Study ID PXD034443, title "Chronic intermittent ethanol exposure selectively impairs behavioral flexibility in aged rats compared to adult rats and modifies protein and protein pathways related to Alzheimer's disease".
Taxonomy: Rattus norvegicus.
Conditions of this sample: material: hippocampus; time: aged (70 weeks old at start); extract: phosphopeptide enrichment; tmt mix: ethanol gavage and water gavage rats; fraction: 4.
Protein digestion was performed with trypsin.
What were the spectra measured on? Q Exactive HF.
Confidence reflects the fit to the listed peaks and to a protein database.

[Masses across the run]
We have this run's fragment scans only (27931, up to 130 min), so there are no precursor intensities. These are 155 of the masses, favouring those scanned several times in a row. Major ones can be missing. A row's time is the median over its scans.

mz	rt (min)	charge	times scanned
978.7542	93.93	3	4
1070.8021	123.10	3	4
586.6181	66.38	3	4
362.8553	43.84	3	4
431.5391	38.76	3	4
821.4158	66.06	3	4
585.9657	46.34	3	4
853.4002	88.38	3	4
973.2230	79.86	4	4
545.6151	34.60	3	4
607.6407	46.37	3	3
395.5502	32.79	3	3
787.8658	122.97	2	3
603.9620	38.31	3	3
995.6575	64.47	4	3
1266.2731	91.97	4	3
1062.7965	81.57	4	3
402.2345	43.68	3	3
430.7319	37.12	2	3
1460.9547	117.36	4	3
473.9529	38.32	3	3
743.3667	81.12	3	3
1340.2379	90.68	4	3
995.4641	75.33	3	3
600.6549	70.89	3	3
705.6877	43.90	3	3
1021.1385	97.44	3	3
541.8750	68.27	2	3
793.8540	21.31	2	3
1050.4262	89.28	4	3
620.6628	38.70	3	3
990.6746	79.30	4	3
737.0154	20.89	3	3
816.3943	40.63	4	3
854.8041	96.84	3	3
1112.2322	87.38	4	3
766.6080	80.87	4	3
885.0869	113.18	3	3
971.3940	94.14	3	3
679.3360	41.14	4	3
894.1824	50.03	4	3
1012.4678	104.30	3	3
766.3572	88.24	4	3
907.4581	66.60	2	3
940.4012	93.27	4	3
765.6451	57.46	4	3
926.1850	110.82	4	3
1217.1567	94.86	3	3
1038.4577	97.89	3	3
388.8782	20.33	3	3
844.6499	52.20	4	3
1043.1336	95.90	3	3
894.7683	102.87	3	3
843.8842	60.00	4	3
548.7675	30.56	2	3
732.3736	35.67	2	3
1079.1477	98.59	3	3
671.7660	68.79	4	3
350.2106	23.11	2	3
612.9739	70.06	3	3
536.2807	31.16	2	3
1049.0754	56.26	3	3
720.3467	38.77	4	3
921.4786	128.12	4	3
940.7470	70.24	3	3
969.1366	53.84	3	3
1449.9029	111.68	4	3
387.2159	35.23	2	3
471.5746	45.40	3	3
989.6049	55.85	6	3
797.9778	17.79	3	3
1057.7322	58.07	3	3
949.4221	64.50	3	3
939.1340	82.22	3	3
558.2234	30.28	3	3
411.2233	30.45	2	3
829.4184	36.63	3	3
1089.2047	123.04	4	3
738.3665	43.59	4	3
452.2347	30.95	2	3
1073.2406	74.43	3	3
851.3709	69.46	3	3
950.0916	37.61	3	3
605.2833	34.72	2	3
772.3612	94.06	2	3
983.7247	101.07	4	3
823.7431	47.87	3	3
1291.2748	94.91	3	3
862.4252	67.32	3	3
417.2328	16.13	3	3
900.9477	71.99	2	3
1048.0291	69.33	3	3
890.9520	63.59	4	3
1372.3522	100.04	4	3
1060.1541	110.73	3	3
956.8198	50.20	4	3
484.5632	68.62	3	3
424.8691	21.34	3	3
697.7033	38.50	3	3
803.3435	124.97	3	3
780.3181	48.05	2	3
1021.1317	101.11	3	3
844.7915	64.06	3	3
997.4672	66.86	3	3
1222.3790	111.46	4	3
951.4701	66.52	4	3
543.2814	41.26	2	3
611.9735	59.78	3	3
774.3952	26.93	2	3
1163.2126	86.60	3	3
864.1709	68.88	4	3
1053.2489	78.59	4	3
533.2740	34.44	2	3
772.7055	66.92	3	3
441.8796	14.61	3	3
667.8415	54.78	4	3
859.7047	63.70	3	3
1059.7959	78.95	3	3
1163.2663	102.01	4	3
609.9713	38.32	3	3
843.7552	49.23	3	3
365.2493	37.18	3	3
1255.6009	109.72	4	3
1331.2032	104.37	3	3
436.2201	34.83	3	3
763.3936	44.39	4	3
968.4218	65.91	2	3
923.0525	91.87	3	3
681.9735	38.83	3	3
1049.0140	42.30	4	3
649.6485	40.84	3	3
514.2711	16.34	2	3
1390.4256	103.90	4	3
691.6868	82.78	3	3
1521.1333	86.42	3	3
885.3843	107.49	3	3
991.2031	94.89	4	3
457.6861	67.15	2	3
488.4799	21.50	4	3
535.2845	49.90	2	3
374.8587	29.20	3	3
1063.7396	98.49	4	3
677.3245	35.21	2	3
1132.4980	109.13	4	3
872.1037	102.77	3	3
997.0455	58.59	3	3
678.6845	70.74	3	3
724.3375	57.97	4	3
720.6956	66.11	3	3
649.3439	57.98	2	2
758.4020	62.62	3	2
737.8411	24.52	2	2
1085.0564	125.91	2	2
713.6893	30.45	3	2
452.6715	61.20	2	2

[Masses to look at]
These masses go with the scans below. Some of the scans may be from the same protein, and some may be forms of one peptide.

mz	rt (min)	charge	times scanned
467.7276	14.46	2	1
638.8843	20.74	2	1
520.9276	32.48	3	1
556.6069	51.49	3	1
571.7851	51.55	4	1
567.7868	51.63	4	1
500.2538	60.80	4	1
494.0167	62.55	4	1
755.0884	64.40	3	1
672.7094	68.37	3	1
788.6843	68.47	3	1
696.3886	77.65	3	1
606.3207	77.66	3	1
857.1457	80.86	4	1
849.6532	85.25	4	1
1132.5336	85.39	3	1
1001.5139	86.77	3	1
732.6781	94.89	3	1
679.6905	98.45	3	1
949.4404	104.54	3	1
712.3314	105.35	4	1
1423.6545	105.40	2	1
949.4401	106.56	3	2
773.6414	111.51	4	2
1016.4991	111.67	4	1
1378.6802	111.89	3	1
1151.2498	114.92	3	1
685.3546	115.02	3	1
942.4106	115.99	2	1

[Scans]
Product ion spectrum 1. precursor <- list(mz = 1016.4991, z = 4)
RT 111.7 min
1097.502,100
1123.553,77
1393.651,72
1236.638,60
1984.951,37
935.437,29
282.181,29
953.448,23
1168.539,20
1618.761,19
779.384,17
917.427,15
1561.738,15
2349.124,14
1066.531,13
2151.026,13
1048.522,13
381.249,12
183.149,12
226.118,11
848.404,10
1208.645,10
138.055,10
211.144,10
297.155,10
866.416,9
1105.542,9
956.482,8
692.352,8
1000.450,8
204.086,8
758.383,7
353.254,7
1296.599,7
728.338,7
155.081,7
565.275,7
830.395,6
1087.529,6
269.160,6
Fragment annotation:
- int. GP, 155.081
- int. IP-CO, 183.149
- int. IP, 211.144
- int. AGP, 226.118
- int. PIA, 282.181
- int. AGPA, 297.155
- int. IGIP, 381.249
- y5, 565.275
- b4, 692.352
- y6, 728.338
- b5, 779.384
- b6-H2O, 848.404
- b6, 866.416
- b7-H2O, 935.437
- b7, 953.448
- y9, 1000.450
- b8-H2O, 1048.522
- b8, 1066.531
- y10, 1097.502
- b9-H2O, 1105.542
- b9, 1123.553
- y11, 1168.539
- a10, 1208.645
- b10, 1236.638
- y13, 1296.599
- y14, 1393.651
- y16, 1561.738
- y17, 1618.761
- y21, 1984.951
- y23-H3PO4, 2151.026
- y25-H3PO4, 2349.124
Candidate: [TMTpro]-ENSGSSSIGIPIAVPTPS[Phospho]PPTAGPAPGAAPGSQYGTMTR
P(correct): 80%
Also possible: [TMTpro]-ENSGSSSIGIPIAVPT[Phospho]PSPPTAGPAPGAAPGSQYGTMTR (confidence 15%)
From: a variant or close relative of Abl interactor 1 (Abi1, Q9QZM5)

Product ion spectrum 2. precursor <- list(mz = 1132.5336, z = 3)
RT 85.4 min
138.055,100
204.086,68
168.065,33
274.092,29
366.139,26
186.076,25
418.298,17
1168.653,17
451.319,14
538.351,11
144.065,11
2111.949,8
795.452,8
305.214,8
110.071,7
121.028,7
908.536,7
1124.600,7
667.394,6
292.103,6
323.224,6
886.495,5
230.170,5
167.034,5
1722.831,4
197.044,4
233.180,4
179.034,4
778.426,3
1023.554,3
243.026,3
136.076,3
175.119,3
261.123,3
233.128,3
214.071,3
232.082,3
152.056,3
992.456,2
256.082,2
Fragment annotation:
- immonium H, 110.071
- immonium Y, 136.076
- intact tag, 305.214
- b1, 418.298
- y1, 451.319
- y2, 538.351
- y3, 667.394
- y4-NH3, 778.426
- y4, 795.452
- b5, 886.495
- y5, 908.536
- b6, 1023.554
- b7, 1124.600
- y7, 1168.653
Candidate: [TMTpro]-LPQQDHTTTTDS[Phospho]EMEEPYLQESK[TMTpro]
P(correct): 40%
Also possible: [TMTpro]-LPQQDHTT[Phospho]TTDSEMEEPYLQESK[TMTpro] (confidence 15%); [TMTpro]-LPQQDHTTT[Phospho]TDSEMEEPYLQESK[TMTpro] (confidence 15%); [TMTpro]-LPQQDHTTTT[Phospho]DSEMEEPYLQESK[TMTpro] (confidence 15%)
From: Polyhomeotic-like 2 (Drosophila) (Phc2, A6ISF6)

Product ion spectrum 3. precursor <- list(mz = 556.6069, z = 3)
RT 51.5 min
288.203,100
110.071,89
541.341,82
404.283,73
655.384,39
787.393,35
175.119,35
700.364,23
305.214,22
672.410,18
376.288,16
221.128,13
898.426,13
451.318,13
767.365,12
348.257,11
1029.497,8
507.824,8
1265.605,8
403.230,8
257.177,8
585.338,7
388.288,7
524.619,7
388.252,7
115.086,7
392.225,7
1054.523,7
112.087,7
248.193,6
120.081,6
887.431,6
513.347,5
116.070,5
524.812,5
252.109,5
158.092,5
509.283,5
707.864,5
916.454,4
Fragment annotation:
- immonium H, 110.071
- immonium R-NH3, 112.087
- y1-NH3, 158.092
- y1, 175.119
- int. HN, 252.109
- y2, 288.203
- intact tag, 305.214
- a1, 376.288
- b4^2, 392.225
- y3, 403.230
- b1, 404.283
- a2, 513.347
- b2, 541.341
- y5-H3PO4, 585.338
- b3, 655.384
- y6-H3PO4, 700.364
- y7-H3PO4, 787.393
- y9-H3PO4, 1029.497
- b7-H3PO4, 1054.523
Candidate: [TMTpro]-VHNQSDS[Phospho]LDLR
P(correct): 98%
Also possible: none in contention
From: G protein-coupled receptor 45 (Gpr45, D4A8X5)

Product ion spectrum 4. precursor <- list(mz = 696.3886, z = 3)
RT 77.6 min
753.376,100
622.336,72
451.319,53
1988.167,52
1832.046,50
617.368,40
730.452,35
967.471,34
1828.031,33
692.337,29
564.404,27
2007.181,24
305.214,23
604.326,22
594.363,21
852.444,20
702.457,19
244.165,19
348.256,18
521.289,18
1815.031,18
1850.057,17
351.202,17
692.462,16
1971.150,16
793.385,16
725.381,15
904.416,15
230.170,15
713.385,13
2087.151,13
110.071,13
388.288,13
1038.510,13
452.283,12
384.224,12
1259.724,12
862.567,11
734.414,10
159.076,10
Fragment annotation:
- intact tag, 305.214
- y1, 451.319
- y2, 564.404
- b3-H3PO4, 617.368
- y3, 692.462
- b11-H3PO4^2, 713.385
- b4-H3PO4, 730.452
- b11-H2O^2, 753.376
- y5, 862.567
- y9, 1259.724
- prec, 2087.151
Candidate: [TMTpro]-RSS[Phospho]LPNGEGLQLK[TMTpro]
P(correct): 75%
Also possible: [TMTpro]-RS[Phospho]SLPNGEGLQLK[TMTpro] (confidence 25%)
From: Protein phosphatase 1H (Ppm1h, Q5M821)

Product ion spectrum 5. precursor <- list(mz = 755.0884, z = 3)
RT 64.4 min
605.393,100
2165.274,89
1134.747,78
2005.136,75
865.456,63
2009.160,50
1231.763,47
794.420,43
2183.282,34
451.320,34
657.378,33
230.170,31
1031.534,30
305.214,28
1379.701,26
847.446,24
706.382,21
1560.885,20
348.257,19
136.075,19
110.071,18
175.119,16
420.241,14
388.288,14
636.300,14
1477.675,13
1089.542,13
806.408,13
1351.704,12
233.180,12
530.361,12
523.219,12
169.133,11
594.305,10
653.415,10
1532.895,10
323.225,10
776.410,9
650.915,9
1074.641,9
Fragment annotation:
- intact tag, 305.214
- b1, 420.241
- y1, 451.320
- b3, 594.305
- y3, 605.393
- y7-H3PO4^2, 650.915
- b5-H2O, 776.410
- b5, 794.420
- b6-H2O, 847.446
- b6, 865.456
- b8-H3PO4, 1031.534
- y5, 1134.747
- b10-H3PO4, 1560.885
Candidate: [TMTpro]-DSSLSAPS[Phospho]PK[TMTpro]PGK[TMTpro]
P(correct): 99%
Also possible: none in contention
From: Anillin, actin binding protein (Anln, A0A8I6AE50)

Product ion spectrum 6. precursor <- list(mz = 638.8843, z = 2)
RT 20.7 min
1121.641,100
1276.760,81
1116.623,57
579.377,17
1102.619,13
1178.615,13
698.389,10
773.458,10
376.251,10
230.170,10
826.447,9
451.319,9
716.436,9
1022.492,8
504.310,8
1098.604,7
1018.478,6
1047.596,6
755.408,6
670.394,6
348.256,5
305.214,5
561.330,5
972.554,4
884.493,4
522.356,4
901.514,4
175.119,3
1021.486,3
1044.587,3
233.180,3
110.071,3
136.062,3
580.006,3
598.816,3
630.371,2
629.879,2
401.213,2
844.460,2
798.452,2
Fragment annotation:
- immonium H, 110.071
- intact tag, 305.214
- a1, 348.256
- b1, 376.251
- y1, 451.319
- b2, 504.310
- y2, 522.356
- b3, 561.330
- y3, 579.377
- prec-H2O^2, 629.879
- prec-NH3^2, 630.371
- a4, 670.394
- b4, 698.389
- y4, 716.436
- b5, 755.408
- y5, 773.458
- a6, 798.452
- b6, 826.447
- y6-NH3, 884.493
- y6, 901.514
- prec, 1276.760
Candidate: [TMTpro]-AQGHGAK[TMTpro]
P(correct): 99%
Also possible: none in contention
From: Very-long-chain (3R)-3-hydroxyacyl-CoA dehydratase (Hacd3, A6J5D7)

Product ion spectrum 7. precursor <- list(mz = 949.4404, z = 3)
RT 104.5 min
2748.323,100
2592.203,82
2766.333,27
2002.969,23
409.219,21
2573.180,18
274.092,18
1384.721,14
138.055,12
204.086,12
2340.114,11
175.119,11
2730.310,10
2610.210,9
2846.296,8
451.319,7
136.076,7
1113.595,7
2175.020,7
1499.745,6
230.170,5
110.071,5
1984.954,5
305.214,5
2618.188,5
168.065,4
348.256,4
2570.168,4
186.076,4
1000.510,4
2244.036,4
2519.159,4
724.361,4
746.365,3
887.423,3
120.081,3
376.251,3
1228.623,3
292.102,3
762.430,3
Fragment annotation:
- immonium Y, 136.076
- y1, 175.119
- intact tag, 305.214
- a1, 348.256
- b1, 376.251
- y3, 409.219
- y6, 724.361
- b5-H3PO4, 746.365
- y7, 887.423
- y8, 1000.510
- y9, 1113.595
- y10, 1228.623
- y11, 1384.721
- y12, 1499.745
- y17-H2O, 1984.954
- y17, 2002.969
- y19, 2175.020
- y20-H3PO4, 2244.036
- b19-H3PO4, 2340.114
- prec, 2846.296
Candidate: [TMTpro]-AES[Phospho]GDSLSSEDRDLLYSIDAYR
P(correct): 90%
Also possible: [TMTpro]-AESGDS[Phospho]LSSEDRDLLYSIDAYR (confidence 5%)
From: Anillin, actin binding protein (Anln, A0A8I6AE50)

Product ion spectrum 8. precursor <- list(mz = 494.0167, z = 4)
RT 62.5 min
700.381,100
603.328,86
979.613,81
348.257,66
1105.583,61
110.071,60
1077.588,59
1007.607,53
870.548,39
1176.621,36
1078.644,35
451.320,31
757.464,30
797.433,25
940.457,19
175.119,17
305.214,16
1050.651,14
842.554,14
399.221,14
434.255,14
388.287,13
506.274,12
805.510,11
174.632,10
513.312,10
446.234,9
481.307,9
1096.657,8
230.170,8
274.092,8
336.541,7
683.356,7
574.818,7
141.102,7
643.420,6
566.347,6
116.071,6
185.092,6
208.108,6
Fragment annotation:
- immonium H, 110.071
- y1, 175.119
- int. PS, 185.092
- intact tag, 305.214
- y7^2, 399.221
- y4, 506.274
- y5, 603.328
- y6-NH3, 683.356
- y6, 700.381
- b4-H3PO4, 757.464
- y7, 797.433
- b5-H3PO4, 870.548
- b6-H3PO4, 1007.607
- a6, 1077.588
- b7-H3PO4, 1078.644
- b6, 1105.583
- b7, 1176.621
Candidate: [TMTpro]-RVQS[Phospho]LHAPPPSMIR
P(correct): 99%
Also possible: none in contention
From: Rho GTPase activating protein 32 (Arhgap32, A0ABK0LN08)

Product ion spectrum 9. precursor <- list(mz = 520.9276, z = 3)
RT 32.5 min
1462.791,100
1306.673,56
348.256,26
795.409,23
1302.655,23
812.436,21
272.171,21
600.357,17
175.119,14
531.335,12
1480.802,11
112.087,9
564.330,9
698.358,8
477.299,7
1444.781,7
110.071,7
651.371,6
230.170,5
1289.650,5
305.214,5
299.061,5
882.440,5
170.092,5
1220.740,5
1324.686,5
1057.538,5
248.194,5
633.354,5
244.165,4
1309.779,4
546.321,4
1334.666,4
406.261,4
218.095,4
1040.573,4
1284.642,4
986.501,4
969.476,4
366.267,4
Fragment annotation:
- immonium R-NH3, 112.087
- y1, 175.119
- intact tag, 305.214
- b1, 406.261
- b2, 477.299
- y4, 531.335
- b3-H2O, 546.321
- b3, 564.330
- y5-H3PO4, 600.357
- b4-H2O, 633.354
- y7-H3PO4, 812.436
- y9-H3PO4, 986.501
- y10-H3PO4, 1057.538
Candidate: [TMTpro]-TASSPDS[Phospho]LRSR
P(correct): 70%
Also possible: [TMTpro]-TASSPDSLRS[Phospho]R (confidence 25%)
From: Plexin-A1 (Plxna1, A0A8I6AGW9)

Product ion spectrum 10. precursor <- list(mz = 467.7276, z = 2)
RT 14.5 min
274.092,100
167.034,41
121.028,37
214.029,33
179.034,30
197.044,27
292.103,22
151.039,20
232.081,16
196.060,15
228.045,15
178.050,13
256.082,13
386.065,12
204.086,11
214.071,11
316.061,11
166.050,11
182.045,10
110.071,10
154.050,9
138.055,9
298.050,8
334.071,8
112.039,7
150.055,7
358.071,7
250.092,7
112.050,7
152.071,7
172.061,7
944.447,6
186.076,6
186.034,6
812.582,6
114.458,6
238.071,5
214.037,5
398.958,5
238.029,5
Fragment annotation: -
Candidate: unknown

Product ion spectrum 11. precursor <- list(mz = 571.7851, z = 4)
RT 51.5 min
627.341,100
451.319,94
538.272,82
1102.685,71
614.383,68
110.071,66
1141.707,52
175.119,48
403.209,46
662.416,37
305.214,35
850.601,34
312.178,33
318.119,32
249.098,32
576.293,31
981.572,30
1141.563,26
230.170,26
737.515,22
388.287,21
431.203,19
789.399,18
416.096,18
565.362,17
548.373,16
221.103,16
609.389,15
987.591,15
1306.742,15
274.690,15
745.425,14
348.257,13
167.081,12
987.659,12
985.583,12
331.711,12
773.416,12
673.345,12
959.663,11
Fragment annotation:
- immonium H, 110.071
- y1, 175.119
- intact tag, 305.214
- y2, 312.178
- y4, 538.272
- b1, 737.515
- b2, 850.601
- a3, 959.663
- b3, 987.659
- b4, 1102.685
- b6, 1306.742
Candidate: [TMTpro]-K[TMTpro]LHDM[Oxidation]GC[Carbamidomethyl]S[Phospho]LPEHR
P(correct): 99%
Also possible: none in contention
From: Rho GTPase activating protein 32 (Arhgap32, A0ABK0LN08)

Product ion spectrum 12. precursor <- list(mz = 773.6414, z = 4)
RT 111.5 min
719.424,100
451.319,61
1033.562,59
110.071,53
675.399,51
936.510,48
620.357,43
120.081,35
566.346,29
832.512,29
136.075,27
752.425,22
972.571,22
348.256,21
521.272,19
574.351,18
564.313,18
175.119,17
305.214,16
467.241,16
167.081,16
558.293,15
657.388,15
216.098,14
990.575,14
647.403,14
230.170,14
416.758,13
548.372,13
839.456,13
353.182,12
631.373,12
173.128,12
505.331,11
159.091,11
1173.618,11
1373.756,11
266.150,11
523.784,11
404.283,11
Fragment annotation:
- immonium W, 159.091
- int. NT, 216.098
- intact tag, 305.214
- b1, 404.283
- y1, 451.319
- y2, 566.346
- b3, 620.357
- b4, 719.424
- y3, 752.425
- b5, 832.512
- y4, 839.456
- y5, 936.510
- b7-H2O, 972.571
- b7, 990.575
- y6, 1033.562
- y8-H3PO4, 1173.618
- b11-H2O, 1373.756
Candidate: [TMTpro]-VSEVIGTVSNTVSQN[Deamidated]AS[Phospho]PPSWDK[TMTpro]
P(correct): 65%
Also possible: [TMTpro]-VSEVIGTVSNTVSQ[Deamidated]NAS[Phospho]PPSWDK[TMTpro] (confidence 10%); [TMTpro]-VSEVIGTVSN[Deamidated]TVSQNAS[Phospho]PPSWDK[TMTpro] (confidence 10%)
From: Rho GTPase activating protein 32 (Arhgap32, A0ABK0LN08)

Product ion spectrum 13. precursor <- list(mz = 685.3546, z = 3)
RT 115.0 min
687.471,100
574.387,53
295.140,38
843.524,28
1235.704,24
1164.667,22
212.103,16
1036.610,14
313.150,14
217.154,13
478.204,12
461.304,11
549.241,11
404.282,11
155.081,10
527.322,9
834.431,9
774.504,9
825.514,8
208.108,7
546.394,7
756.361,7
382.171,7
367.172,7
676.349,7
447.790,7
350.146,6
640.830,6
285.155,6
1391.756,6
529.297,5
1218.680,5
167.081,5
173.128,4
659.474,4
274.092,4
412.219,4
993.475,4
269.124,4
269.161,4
Fragment annotation:
- int. PG, 155.081
- int. PN, 212.103
- y2, 217.154
- int. PGGT, 313.150
- b1, 404.282
- int. PGGTV, 412.219
- b2, 461.304
- y6, 529.297
- a3, 546.394
- b3, 574.387
- a4, 659.474
- b4, 687.471
- b5, 774.504
- b6-H3PO4, 843.524
Candidate: [TMTpro]-VGLLSS[Phospho]PNQASSPGGTVV
P(correct): 90%
Also possible: none in contention
From: Wdr20a protein (Wdr20a, Q5BJW6)

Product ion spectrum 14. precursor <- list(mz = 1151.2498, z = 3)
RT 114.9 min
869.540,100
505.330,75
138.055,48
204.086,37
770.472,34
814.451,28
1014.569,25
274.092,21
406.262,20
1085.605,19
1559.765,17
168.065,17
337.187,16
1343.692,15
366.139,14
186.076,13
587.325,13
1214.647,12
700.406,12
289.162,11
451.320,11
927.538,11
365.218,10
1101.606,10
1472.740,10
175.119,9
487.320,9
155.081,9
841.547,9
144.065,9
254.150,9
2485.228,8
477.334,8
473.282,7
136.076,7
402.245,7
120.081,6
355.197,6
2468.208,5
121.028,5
Fragment annotation:
- immonium F, 120.081
- int. PG, 155.081
- y1, 175.119
- int. VPG, 254.150
- y2, 289.162
- int. VPPA, 365.218
- y3, 402.245
- b1, 406.262
- y4, 473.282
- a2, 477.334
- b2-H2O, 487.320
- b2, 505.330
- y5, 587.325
- y6, 700.406
- b5, 770.472
- y7, 814.451
- a6, 841.547
- b6, 869.540
- y8, 927.538
- y9, 1014.569
- y10, 1085.605
- y11, 1214.647
- y12, 1343.692
- y13, 1472.740
- y14, 1559.765
- y24-H3PO4, 2485.228
Candidate: [TMTpro]-TVPPAVPGVT[Phospho]FLSGGQSEEEASLNLNAINR
P(correct): 60%
Also possible: [TMTpro]-TVPPAVPGVTFLS[Phospho]GGQSEEEASLNLNAINR (confidence 35%)
From: Fructose-bisphosphate aldolase C (Aldoc, P09117)

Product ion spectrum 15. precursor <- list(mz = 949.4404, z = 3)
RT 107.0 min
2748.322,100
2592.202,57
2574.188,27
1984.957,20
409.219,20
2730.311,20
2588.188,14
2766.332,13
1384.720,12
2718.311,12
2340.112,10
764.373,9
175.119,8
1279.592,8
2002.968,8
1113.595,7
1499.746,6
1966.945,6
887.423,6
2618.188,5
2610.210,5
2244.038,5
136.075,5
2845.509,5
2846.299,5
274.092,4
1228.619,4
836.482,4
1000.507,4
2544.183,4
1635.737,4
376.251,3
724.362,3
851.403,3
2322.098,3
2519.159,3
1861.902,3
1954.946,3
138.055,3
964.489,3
Same precursor as scan 7, but 2 min later. A modification may sit on another residue here, which would move the fragments between the two sites. The peaks in common include scan 7's y3, y6, y7, y8, y9, y10, y11 and y12.
Fragment annotation:
- immonium Y, 136.075
- y1, 175.119
- b1, 376.251
- y3, 409.219
- y6, 724.362
- b5, 764.373
- b6, 851.403
- y7, 887.423
- b7, 964.489
- y8, 1000.507
- y9, 1113.595
- y10, 1228.619
- y11, 1384.720
- y12, 1499.746
- b13-H3PO4, 1635.737
- b15-H3PO4, 1861.902
- y17-H3PO4, 1984.957
- y20-H3PO4, 2244.038
- b19-H3PO4, 2340.112
- prec, 2846.299
Candidate: [TMTpro]-AESGDSLS[Phospho]SEDRDLLYSIDAYR
P(correct): 55%
Also possible: [TMTpro]-AESGDSLSS[Phospho]EDRDLLYSIDAYR (confidence 45%)
From: Anillin, actin binding protein (Anln, A0A8I6AE50)

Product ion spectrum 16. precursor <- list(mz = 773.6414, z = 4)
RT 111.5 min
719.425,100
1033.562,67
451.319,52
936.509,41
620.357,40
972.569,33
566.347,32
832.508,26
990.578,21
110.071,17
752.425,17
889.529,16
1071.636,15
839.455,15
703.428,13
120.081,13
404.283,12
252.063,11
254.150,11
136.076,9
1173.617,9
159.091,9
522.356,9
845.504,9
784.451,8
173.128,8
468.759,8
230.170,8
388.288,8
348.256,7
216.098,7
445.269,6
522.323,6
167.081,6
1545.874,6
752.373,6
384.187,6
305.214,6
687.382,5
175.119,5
Fragment annotation:
- immonium W, 159.091
- int. NT, 216.098
- intact tag, 305.214
- b1, 404.283
- y1, 451.319
- y5^2, 468.759
- y2, 566.347
- b3, 620.357
- b4, 719.425
- y11-H3PO4^2, 752.373
- y3, 752.425
- b5, 832.508
- y4, 839.455
- b6, 889.529
- y5, 936.509
- b7-H2O, 972.569
- b7, 990.578
- y6, 1033.562
- b8-H2O, 1071.636
- y8-H3PO4, 1173.617
Candidate: [TMTpro]-VSEVIGTVSNTVSQN[Deamidated]AS[Phospho]PPSWDK[TMTpro]
P(correct): 60%
Also possible: [TMTpro]-VSEVIGTVSN[Deamidated]TVSQNAS[Phospho]PPSWDK[TMTpro] (confidence 15%); [TMTpro]-VSEVIGTVSNTVSQ[Deamidated]NAS[Phospho]PPSWDK[TMTpro] (confidence 10%)
From: Rho GTPase activating protein 32 (Arhgap32, A0ABK0LN08)

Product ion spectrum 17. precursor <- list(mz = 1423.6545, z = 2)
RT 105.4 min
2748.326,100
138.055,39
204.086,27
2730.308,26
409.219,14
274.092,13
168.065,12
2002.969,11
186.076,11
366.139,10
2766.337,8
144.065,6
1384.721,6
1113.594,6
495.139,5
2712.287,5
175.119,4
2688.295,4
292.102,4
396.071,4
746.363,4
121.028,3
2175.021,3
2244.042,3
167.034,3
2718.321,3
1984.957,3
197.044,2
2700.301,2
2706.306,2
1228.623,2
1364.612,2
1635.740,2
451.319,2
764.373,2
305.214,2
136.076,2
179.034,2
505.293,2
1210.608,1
Fragment annotation:
- immonium Y, 136.076
- y1, 175.119
- intact tag, 305.214
- y3, 409.219
- b2, 505.293
- b5-H2O, 746.363
- b5, 764.373
- y9, 1113.594
- y10-H2O, 1210.608
- y10, 1228.623
- b11-H3PO4, 1364.612
- y11, 1384.721
- b13-H3PO4, 1635.740
- y17-H3PO4, 1984.957
- y20-H3PO4, 2244.042
Candidate: [TMTpro]-AESGDS[Phospho]LSSEDRDLLYSIDAYR
P(correct): 35%
Also possible: [TMTpro]-AES[Phospho]GDSLSSEDRDLLYSIDAYR (confidence 25%); [TMTpro]-AESGDSLS[Phospho]SEDRDLLYSIDAYR (confidence 15%); [TMTpro]-AESGDSLSS[Phospho]EDRDLLYSIDAYR (confidence 15%)
From: Anillin, actin binding protein (Anln, A0A8I6AE50)

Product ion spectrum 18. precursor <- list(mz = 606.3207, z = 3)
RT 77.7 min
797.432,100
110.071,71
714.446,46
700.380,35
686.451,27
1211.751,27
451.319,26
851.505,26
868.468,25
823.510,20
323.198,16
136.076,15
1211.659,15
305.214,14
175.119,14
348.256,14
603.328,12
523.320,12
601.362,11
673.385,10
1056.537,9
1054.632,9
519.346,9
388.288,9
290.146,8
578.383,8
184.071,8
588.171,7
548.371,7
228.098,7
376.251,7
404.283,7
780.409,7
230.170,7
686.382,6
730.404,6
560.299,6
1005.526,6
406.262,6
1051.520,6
Against scan 8, this peptide measures about 156.10 Da lighter. The peaks in common include that scan's y1, y5, y6 and y7.
Fragment annotation:
- immonium H, 110.071
- y1, 175.119
- intact tag, 305.214
- b1, 404.283
- b3-H3PO4, 601.362
- y5, 603.328
- y6, 700.380
- b4-H3PO4, 714.446
- y7-NH3, 780.409
- y7, 797.432
- b5-H3PO4, 851.505
- y8, 868.468
- y9, 1005.526
Candidate: [TMTpro]-VQS[Phospho]LHAPPPSMIR
P(correct): 99%
Also possible: none in contention
From: Rho GTPase activating protein 32 (Arhgap32, A0ABK0LN08)

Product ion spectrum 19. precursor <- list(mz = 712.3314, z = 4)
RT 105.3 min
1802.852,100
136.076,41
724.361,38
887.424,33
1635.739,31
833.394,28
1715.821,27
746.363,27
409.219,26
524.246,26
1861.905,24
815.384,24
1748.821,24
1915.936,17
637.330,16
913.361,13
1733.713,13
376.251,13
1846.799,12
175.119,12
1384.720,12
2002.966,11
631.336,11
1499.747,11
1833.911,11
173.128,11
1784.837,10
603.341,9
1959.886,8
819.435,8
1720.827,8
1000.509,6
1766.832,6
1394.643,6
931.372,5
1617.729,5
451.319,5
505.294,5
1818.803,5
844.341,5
Same neutral mass as scan 7, at another charge. The peaks in common include scan 7's y1, y3, y6, y7, y8, y11, y12 and y17.
Fragment annotation:
- immonium Y, 136.076
- y1, 175.119
- b1, 376.251
- y3, 409.219
- b2, 505.294
- y4, 524.246
- b4-H3PO4, 631.336
- y5, 637.330
- y6, 724.361
- b5-H3PO4, 746.363
- b6-H3PO4, 833.394
- b5, 844.341
- y7, 887.424
- b6-H2O, 913.361
- b6, 931.372
- y8, 1000.509
- y11, 1384.720
- y12, 1499.747
- b13-H3PO4, 1635.739
- y14, 1715.821
- b13, 1733.713
- b14-H3PO4, 1748.821
- y15-H2O, 1784.837
- y15, 1802.852
- a14, 1818.803
- b14, 1846.799
- b15-H3PO4, 1861.905
- y16, 1915.936
- b15, 1959.886
- y17, 2002.966
Candidate: [TMTpro]-AES[Phospho]GDSLSSEDRDLLYSIDAYR
P(correct): 99%
Also possible: none in contention
From: Anillin, actin binding protein (Anln, A0A8I6AE50)

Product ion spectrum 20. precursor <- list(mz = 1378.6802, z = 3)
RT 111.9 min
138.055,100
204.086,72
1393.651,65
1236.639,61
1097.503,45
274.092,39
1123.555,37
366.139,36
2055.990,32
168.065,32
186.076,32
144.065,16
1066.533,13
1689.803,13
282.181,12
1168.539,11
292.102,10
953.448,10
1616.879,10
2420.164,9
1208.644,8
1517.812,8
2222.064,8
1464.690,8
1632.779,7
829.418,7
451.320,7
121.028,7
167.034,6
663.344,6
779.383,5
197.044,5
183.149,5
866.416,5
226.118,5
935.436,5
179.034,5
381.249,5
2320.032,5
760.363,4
Fragment annotation:
- int. AGP, 226.118
- int. PIA, 282.181
- int. IGIP, 381.249
- b5, 779.383
- b6, 866.416
- b7-H2O, 935.436
- b7, 953.448
- b8, 1066.533
- y10, 1097.503
- b9, 1123.555
- y11, 1168.539
- a10, 1208.644
- b10, 1236.639
- y14, 1393.651
- y15, 1464.690
- b13, 1517.812
- b14, 1616.879
- y17, 1632.779
- y18, 1689.803
- y22, 2055.990
- y24-H3PO4, 2222.064
- y24, 2320.032
- y26-H3PO4, 2420.164
Candidate: [TMTpro]-ENSGSSSIGIPIAVPTPS[Phospho]PPTAGPAAPGAAPGSQYGTMTR
P(correct): 75%
Also possible: [TMTpro]-ENSGSSSIGIPIAVPT[Phospho]PSPPTAGPAAPGAAPGSQYGTMTR (confidence 15%)
From: Abl interactor 1 (Abi1, Q9QZM5)

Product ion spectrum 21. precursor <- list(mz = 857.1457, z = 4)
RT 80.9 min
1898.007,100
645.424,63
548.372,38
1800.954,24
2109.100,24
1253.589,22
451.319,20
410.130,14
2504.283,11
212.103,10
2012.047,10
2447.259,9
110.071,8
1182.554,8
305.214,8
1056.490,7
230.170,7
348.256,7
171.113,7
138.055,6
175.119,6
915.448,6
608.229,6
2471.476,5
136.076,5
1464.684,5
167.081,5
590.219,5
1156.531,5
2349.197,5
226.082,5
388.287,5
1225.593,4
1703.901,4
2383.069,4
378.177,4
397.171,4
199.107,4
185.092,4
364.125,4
Fragment annotation: -
Candidate: no reliable match

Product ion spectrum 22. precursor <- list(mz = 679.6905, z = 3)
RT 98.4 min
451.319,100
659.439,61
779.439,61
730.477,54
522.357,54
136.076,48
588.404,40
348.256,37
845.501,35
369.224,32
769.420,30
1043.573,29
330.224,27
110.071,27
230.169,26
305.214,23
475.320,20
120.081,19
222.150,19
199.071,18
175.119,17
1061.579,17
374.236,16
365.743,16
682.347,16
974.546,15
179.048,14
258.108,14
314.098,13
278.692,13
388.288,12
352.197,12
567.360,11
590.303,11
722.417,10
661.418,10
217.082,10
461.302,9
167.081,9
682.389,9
Fragment annotation:
- int. ES-H2O, 199.071
- int. ES, 217.082
- int. AAD, 258.108
- intact tag, 305.214
- y1, 451.319
- b2, 475.320
- y2, 522.357
- b3, 588.404
- b4, 659.439
- y4-H3PO4, 722.417
- b5, 730.477
- y5-H3PO4, 779.439
- b6, 845.501
- b7, 974.546
- b8-H2O, 1043.573
- b8, 1061.579
Candidate: [TMTpro]-GILAADESVGS[Phospho]MAK[TMTpro]
P(correct): 99%
Also possible: none in contention
From: Fructose-bisphosphate aldolase C (Aldoc, P09117)

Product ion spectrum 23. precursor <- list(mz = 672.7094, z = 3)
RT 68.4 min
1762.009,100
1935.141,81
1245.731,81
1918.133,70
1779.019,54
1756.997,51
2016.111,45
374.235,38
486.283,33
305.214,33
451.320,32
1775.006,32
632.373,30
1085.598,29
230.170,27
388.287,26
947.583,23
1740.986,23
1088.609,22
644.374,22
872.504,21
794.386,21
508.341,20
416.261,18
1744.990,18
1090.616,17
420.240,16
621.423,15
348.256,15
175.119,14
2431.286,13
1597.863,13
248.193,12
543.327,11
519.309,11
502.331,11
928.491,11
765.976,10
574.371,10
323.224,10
Fragment annotation:
- intact tag, 305.214
- b1, 420.240
- y1, 451.320
- b6-H3PO4^2, 486.283
- y2, 508.341
- b2, 519.309
- y3, 621.423
- y6, 947.583
- prec, 2016.111
Candidate: [TMTpro]-DVINRS[Phospho]PTQLGK[TMTpro]
P(correct): 90%
Also possible: none in contention
From: Rho GTPase activating protein 32 (Arhgap32, A0ABK0LN08)

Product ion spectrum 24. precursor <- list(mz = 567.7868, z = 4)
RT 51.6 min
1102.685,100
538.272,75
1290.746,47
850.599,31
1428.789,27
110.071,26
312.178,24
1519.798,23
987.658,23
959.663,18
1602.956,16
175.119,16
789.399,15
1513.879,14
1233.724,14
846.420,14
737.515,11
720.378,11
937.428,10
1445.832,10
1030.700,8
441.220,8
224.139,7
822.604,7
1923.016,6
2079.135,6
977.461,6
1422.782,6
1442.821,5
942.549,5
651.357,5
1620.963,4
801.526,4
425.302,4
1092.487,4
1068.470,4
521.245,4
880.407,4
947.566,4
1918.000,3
Compared with scan 11, the neutral mass is about 15.99 Da lighter. Shared peaks include scan 11's b1, b2, b3, b4, y1, y2 and y4. Moved by the same mass: that scan's b6 to 1290.746.
Fragment annotation:
- immonium H, 110.071
- y1, 175.119
- y2, 312.178
- y3, 441.220
- y4-NH3, 521.245
- y4, 538.272
- y5, 651.357
- y6-H3PO4, 720.378
- b1, 737.515
- a2, 822.604
- b2, 850.599
- y7-H3PO4, 880.407
- y8-H3PO4, 937.428
- a3, 959.663
- b3, 987.658
- y9-H3PO4, 1068.470
- b4, 1102.685
- b5, 1233.724
- b6, 1290.746
- b8-H3PO4, 1519.798
Candidate: [TMTpro]-K[TMTpro]LHDMGC[Carbamidomethyl]S[Phospho]LPEHR
P(correct): 99%
Also possible: none in contention
From: Rho GTPase activating protein 32 (Arhgap32, A0ABK0LN08)

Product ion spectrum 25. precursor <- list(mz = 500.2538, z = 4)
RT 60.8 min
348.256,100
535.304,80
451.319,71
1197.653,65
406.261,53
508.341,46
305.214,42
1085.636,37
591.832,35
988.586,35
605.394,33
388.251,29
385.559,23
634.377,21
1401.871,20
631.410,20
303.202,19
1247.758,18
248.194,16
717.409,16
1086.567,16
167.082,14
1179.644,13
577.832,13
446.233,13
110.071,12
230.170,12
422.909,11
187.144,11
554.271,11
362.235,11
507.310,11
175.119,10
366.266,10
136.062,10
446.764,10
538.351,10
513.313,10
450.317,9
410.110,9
Fragment annotation:
- y3^2, 303.202
- intact tag, 305.214
- b1, 406.261
- y1, 451.319
- a2, 507.310
- y2, 508.341
- b2, 535.304
- y3, 605.394
- b4-H3PO4, 717.409
- y7-H3PO4, 988.586
- y8-H3PO4, 1085.636
- y7, 1086.567
Candidate: [TMTpro]-TELS[Phospho]PSRAS[Phospho]PGK[TMTpro]
P(correct): 75%
Also possible: [TMTpro]-TELS[Phospho]PS[Phospho]RASPGK[TMTpro] (confidence 20%)
From: Palmdelphin (Palmd, Q4KM62)

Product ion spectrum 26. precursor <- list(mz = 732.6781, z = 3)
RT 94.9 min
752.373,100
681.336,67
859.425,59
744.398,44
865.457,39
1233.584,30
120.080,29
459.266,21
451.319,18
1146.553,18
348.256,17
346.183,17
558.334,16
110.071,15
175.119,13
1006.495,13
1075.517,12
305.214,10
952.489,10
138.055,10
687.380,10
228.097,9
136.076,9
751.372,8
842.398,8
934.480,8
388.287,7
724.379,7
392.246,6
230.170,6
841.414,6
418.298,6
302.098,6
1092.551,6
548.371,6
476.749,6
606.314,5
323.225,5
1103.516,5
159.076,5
Fragment annotation:
- immonium F, 120.080
- int. AS, 159.076
- y1, 175.119
- int. N[Deamidated]GE, 302.098
- intact tag, 305.214
- y3, 346.183
- b1, 392.246
- y4, 459.266
- y5, 558.334
- b4, 681.336
- y6, 687.380
- a5, 724.379
- y7, 744.398
- b5, 752.373
- y8-H2O, 841.414
- y8-NH3, 842.398
- y8, 859.425
- b6, 865.457
- b7-H3PO4, 934.480
- y9, 1006.495
- y10-H2O, 1075.517
- b9-H3PO4, 1092.551
- y11-H2O, 1146.553
- y12-H3PO4, 1233.584
Candidate: [TMTpro]-SSSDALS[Phospho]ASFN[Deamidated]GEVLGNR
P(correct): 90%
Also possible: none in contention
From: Rho GTPase activating protein 32 (Arhgap32, A0ABK0LN08)

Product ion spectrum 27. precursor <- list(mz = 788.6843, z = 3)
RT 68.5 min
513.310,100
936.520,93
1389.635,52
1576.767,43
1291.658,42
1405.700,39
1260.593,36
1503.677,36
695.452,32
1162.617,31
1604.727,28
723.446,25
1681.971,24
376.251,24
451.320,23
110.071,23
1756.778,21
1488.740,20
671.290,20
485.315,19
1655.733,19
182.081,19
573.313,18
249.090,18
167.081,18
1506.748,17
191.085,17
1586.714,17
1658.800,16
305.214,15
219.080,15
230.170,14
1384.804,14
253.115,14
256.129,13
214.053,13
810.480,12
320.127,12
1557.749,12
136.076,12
Fragment annotation:
- immonium H, 110.071
- immonium Y, 136.076
- y1, 182.081
- int. M[Oxidation]A-CO, 191.085
- int. M[Oxidation]A, 219.080
- int. TM[Oxidation], 249.090
- y2, 253.115
- intact tag, 305.214
- int. ATM[Oxidation], 320.127
- b1, 376.251
- a2, 485.315
- b2, 513.310
- a4, 695.452
- b4, 723.446
- b5, 810.480
- b7-H3PO4, 936.520
- b9-H3PO4, 1162.617
- b9, 1260.593
- b10-H3PO4, 1291.658
- b10, 1389.635
- b11-H3PO4, 1405.700
- b11, 1503.677
- b12-H3PO4, 1506.748
- b12-H2O, 1586.714
- b12, 1604.727
Candidate: [TMTpro]-AHPLSGS[Phospho]PEENTSTATM[Oxidation]AY
P(correct): 98%
Also possible: none in contention
From: Rho GTPase activating protein 32 (Arhgap32, A0ABK0LN08)

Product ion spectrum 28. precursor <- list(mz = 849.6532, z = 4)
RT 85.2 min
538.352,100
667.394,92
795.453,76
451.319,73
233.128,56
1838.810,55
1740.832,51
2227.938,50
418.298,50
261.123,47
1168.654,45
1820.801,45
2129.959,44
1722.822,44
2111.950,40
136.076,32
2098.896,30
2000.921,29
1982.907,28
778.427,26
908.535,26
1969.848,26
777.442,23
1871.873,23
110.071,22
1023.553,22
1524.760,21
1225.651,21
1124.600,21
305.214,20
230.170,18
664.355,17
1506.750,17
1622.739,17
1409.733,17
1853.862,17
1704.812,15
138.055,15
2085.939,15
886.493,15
Fragment annotation:
- immonium H, 110.071
- immonium Y, 136.076
- int. PY-CO, 233.128
- int. PY, 261.123
- intact tag, 305.214
- b1, 418.298
- y1, 451.319
- y2, 538.352
- y3, 667.394
- y4-H2O, 777.442
- y4-NH3, 778.427
- y4, 795.453
- b5, 886.493
- y5, 908.535
- b6, 1023.553
- b7, 1124.600
- y7, 1168.654
- b8, 1225.651
- b10-H3PO4, 1409.733
- b11-H3PO4, 1524.760
- b11, 1622.739
- b13-H3PO4, 1740.832
- b13-H2O, 1820.801
- b13, 1838.810
- b14-H3PO4, 1871.873
- b14, 1969.848
- b15-H3PO4, 2000.921
- b15, 2098.896
- b16-H3PO4, 2129.959
- b16, 2227.938
Candidate: [TMTpro]-LPQQDHTTT[Phospho]TDSEMEEPYLQESK[TMTpro]
P(correct): 45%
Also possible: [TMTpro]-LPQQDHTTTT[Phospho]DSEMEEPYLQESK[TMTpro] (confidence 25%); [TMTpro]-LPQQDHTTTTDS[Phospho]EMEEPYLQESK[TMTpro] (confidence 20%); [TMTpro]-LPQQDHTT[Phospho]TTDSEMEEPYLQESK[TMTpro] (confidence 5%)
From: Polyhomeotic-like 2 (Drosophila) (Phc2, A6ISF6)

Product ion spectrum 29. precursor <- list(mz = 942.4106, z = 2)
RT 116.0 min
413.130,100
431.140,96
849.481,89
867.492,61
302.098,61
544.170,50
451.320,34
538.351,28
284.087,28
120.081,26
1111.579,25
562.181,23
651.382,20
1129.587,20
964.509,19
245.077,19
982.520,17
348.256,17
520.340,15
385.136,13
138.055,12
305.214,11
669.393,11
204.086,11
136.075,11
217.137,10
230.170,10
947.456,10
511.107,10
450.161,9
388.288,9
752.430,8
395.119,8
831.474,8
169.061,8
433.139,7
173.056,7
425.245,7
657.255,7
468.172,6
Fragment annotation:
- immonium F, 120.081
- b2-H2O, 169.061
- int. GD, 173.056
- int. DE, 245.077
- b3-H2O, 284.087
- b3, 302.098
- intact tag, 305.214
- b4-H2O, 413.130
- b4, 431.140
- int. GDEM, 433.139
- y1, 451.320
- y2-H2O, 520.340
- y2, 538.351
- b5-H2O, 544.170
- b5, 562.181
- y3-H2O, 651.382
- b6-H2O, 657.255
- y3, 669.393
- y4-H3PO4, 752.430
- y5-H3PO4, 849.481
- y5, 947.456
- y6-H3PO4, 964.509
- y7-H3PO4, 1111.579
Candidate: [Acetyl]-SGDEMIFDPT[Phospho]MSK[TMTpro]
P(correct): 75%
Also possible: [Acetyl]-S[Phospho]GDEMIFDPTMSK[TMTpro] (confidence 15%); [Acetyl]-SGDEMIFDPTMS[Phospho]K[TMTpro] (confidence 10%)
From: Eukaryotic translation initiation factor 2 subunit 2 (Eif2s2, A6KI11)

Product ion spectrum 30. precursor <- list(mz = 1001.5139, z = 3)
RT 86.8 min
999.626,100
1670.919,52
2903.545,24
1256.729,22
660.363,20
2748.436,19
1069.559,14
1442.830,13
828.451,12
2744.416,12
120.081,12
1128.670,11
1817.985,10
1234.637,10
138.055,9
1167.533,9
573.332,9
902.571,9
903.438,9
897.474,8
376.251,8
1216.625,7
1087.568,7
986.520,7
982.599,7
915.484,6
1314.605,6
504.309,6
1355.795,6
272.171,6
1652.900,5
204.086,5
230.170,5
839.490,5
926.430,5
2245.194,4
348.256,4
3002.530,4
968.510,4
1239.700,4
Fragment annotation:
- immonium F, 120.081
- y2, 272.171
- a1, 348.256
- b1, 376.251
- b2, 504.309
- b3-H2O, 573.332
- b4-H3PO4, 660.363
- b6-H3PO4, 828.451
- y5, 902.571
- b7-H3PO4, 915.484
- b6, 926.430
- y6-NH3, 982.599
- b8-H3PO4, 986.520
- y6, 999.626
- b9-H3PO4, 1087.568
- y7, 1128.670
- b9-H2O, 1167.533
- b10-H3PO4, 1234.637
- y8-NH3, 1239.700
- y8, 1256.729
- b10-H2O, 1314.605
- y9, 1355.795
- y10, 1442.830
- y12-H2O, 1652.900
- y12, 1670.919
- y13, 1817.985
- y18, 2245.194
- prec, 3002.530
Candidate: [TMTpro]-AQSS[Phospho]PASATFPMSVQEPPTK[TMTpro]PR
P(correct): 60%
Also possible: [TMTpro]-AQS[Phospho]SPASATFPMSVQEPPTK[TMTpro]PR (confidence 35%)
From: Histone deacetylase 4 (Hdac4, Q99P99)

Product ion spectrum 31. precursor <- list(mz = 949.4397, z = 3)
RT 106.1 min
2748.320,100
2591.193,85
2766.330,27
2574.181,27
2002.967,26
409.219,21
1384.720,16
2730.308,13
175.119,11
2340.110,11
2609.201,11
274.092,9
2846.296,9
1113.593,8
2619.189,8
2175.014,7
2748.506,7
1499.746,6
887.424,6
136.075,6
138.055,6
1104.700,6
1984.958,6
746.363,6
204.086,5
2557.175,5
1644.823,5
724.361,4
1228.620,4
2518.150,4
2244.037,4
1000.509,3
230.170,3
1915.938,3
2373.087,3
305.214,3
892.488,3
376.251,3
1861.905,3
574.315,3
The same neutral mass as scan 19, in a different charge state. Shared peaks include that scan's y3, y6, y7, y8, y11, y12, y16 and y17.
Fragment annotation:
- immonium Y, 136.075
- y1, 175.119
- intact tag, 305.214
- b1, 376.251
- y3, 409.219
- b3-H3PO4, 574.315
- y6, 724.361
- b5-H3PO4, 746.363
- y7, 887.424
- y8, 1000.509
- y9, 1113.593
- y10, 1228.620
- y11, 1384.720
- y12, 1499.746
- b15-H3PO4, 1861.905
- y16, 1915.938
- y17-H2O, 1984.958
- y17, 2002.967
- y19, 2175.014
- y20-H3PO4, 2244.037
- b19-H3PO4, 2340.110
- y21-H3PO4, 2373.087
- prec, 2846.296
Candidate: [TMTpro]-AES[Phospho]GDSLSSEDRDLLYSIDAYR
P(correct): 98%
Also possible: none in contention
From: Anillin, actin binding protein (Anln, A0A8I6AE50)

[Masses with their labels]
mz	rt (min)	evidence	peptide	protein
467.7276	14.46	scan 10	unknown	-
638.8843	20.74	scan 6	[TMTpro]-AQGHGAK[TMTpro]	Hacd3
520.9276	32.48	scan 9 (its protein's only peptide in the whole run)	[TMTpro]-TASSPDS[Phospho]LRSR (site uncertain)	Plxna1 (rests on one peptide)
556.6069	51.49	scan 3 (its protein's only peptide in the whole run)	[TMTpro]-VHNQSDS[Phospho]LDLR	Gpr45 (rests on one peptide)
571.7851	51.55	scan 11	[TMTpro]-K[TMTpro]LHDM[Oxidation]GC[Carbamidomethyl]S[Phospho]LPEHR	Arhgap32
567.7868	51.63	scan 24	[TMTpro]-K[TMTpro]LHDMGC[Carbamidomethyl]S[Phospho]LPEHR	Arhgap32
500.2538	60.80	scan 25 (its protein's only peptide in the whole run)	[TMTpro]-TELS[Phospho]PSRAS[Phospho]PGK[TMTpro] (site uncertain)	Palmd (rests on one peptide)
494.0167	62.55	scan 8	[TMTpro]-RVQS[Phospho]LHAPPPSMIR	Arhgap32
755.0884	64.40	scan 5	[TMTpro]-DSSLSAPS[Phospho]PK[TMTpro]PGK[TMTpro]	Anln
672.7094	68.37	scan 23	[TMTpro]-DVINRS[Phospho]PTQLGK[TMTpro]	Arhgap32
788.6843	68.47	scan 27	[TMTpro]-AHPLSGS[Phospho]PEENTSTATM[Oxidation]AY	Arhgap32
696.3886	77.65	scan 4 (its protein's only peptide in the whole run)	[TMTpro]-RSS[Phospho]LPNGEGLQLK[TMTpro] (site uncertain)	Ppm1h (rests on one peptide)
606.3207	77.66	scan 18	[TMTpro]-VQS[Phospho]LHAPPPSMIR	Arhgap32
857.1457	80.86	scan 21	unknown	-
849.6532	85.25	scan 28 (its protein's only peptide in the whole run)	[TMTpro]-LPQQDHTTT[Phospho]TDSEMEEPYLQESK[TMTpro] (site uncertain)	Phc2 (rests on one peptide)
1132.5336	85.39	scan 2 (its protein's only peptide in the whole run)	[TMTpro]-LPQQDHTTTTDS[Phospho]EMEEPYLQESK[TMTpro] (site uncertain)	Phc2 (rests on one peptide)
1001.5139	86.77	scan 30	[TMTpro]-AQSS[Phospho]PASATFPMSVQEPPTK[TMTpro]PR (site uncertain)	Hdac4
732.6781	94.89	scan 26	[TMTpro]-SSSDALS[Phospho]ASFN[Deamidated]GEVLGNR	Arhgap32
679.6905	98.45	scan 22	[TMTpro]-GILAADESVGS[Phospho]MAK[TMTpro]	Aldoc
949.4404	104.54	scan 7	[TMTpro]-AES[Phospho]GDSLSSEDRDLLYSIDAYR (site uncertain)	Anln
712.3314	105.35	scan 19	[TMTpro]-AES[Phospho]GDSLSSEDRDLLYSIDAYR	Anln
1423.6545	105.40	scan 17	[TMTpro]-AESGDS[Phospho]LSSEDRDLLYSIDAYR (site uncertain)	Anln
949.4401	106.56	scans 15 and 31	[TMTpro]-AES[Phospho]GDSLSSEDRDLLYSIDAYR	Anln
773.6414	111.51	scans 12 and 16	[TMTpro]-VSEVIGTVSNTVSQN[Deamidated]AS[Phospho]PPSWDK[TMTpro] (uncertain)	Arhgap32
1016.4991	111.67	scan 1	[TMTpro]-ENSGSSSIGIPIAVPTPS[Phospho]PPTAGPAPGAAPGSQYGTMTR (site uncertain)	a variant or close relative of Abi1
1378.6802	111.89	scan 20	[TMTpro]-ENSGSSSIGIPIAVPTPS[Phospho]PPTAGPAAPGAAPGSQYGTMTR (site uncertain)	Abi1
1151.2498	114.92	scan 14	[TMTpro]-TVPPAVPGVT[Phospho]FLSGGQSEEEASLNLNAINR (site uncertain)	Aldoc
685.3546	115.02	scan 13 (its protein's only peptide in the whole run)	[TMTpro]-VGLLSS[Phospho]PNQASSPGGTVV	Wdr20a (rests on one peptide)
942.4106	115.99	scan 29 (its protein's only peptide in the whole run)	[Acetyl]-SGDEMIFDPT[Phospho]MSK[TMTpro] (site uncertain)	Eif2s2 (rests on one peptide)

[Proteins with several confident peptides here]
- Scans 1 and 20: 2 peptides of Abl interactor 1 (Abi1, Q9QZM5) or of its close relatives.
- Scans 5, 7, 15, 17, 19 and 31: 2 peptides of Anillin, actin binding protein (Anln, A0A8I6AE50). These scans cover residues 625-637 and 646-667 of its 1134 residues.
- Scans 8, 11, 12, 16, 18, 23, 24, 26 and 27: 7 peptides of Rho GTPase activating protein 32 (Arhgap32, A0ABK0LN08). These scans cover residues 755-772, 944-966, 972-983, 1271-1289, 1608-1621 and 1892-1904 of its 2112 residues.
- Scans 14 and 22: 2 peptides of Fructose-bisphosphate aldolase C (Aldoc, P09117). These scans cover residues 29-42 and 260-289 of its 363 residues.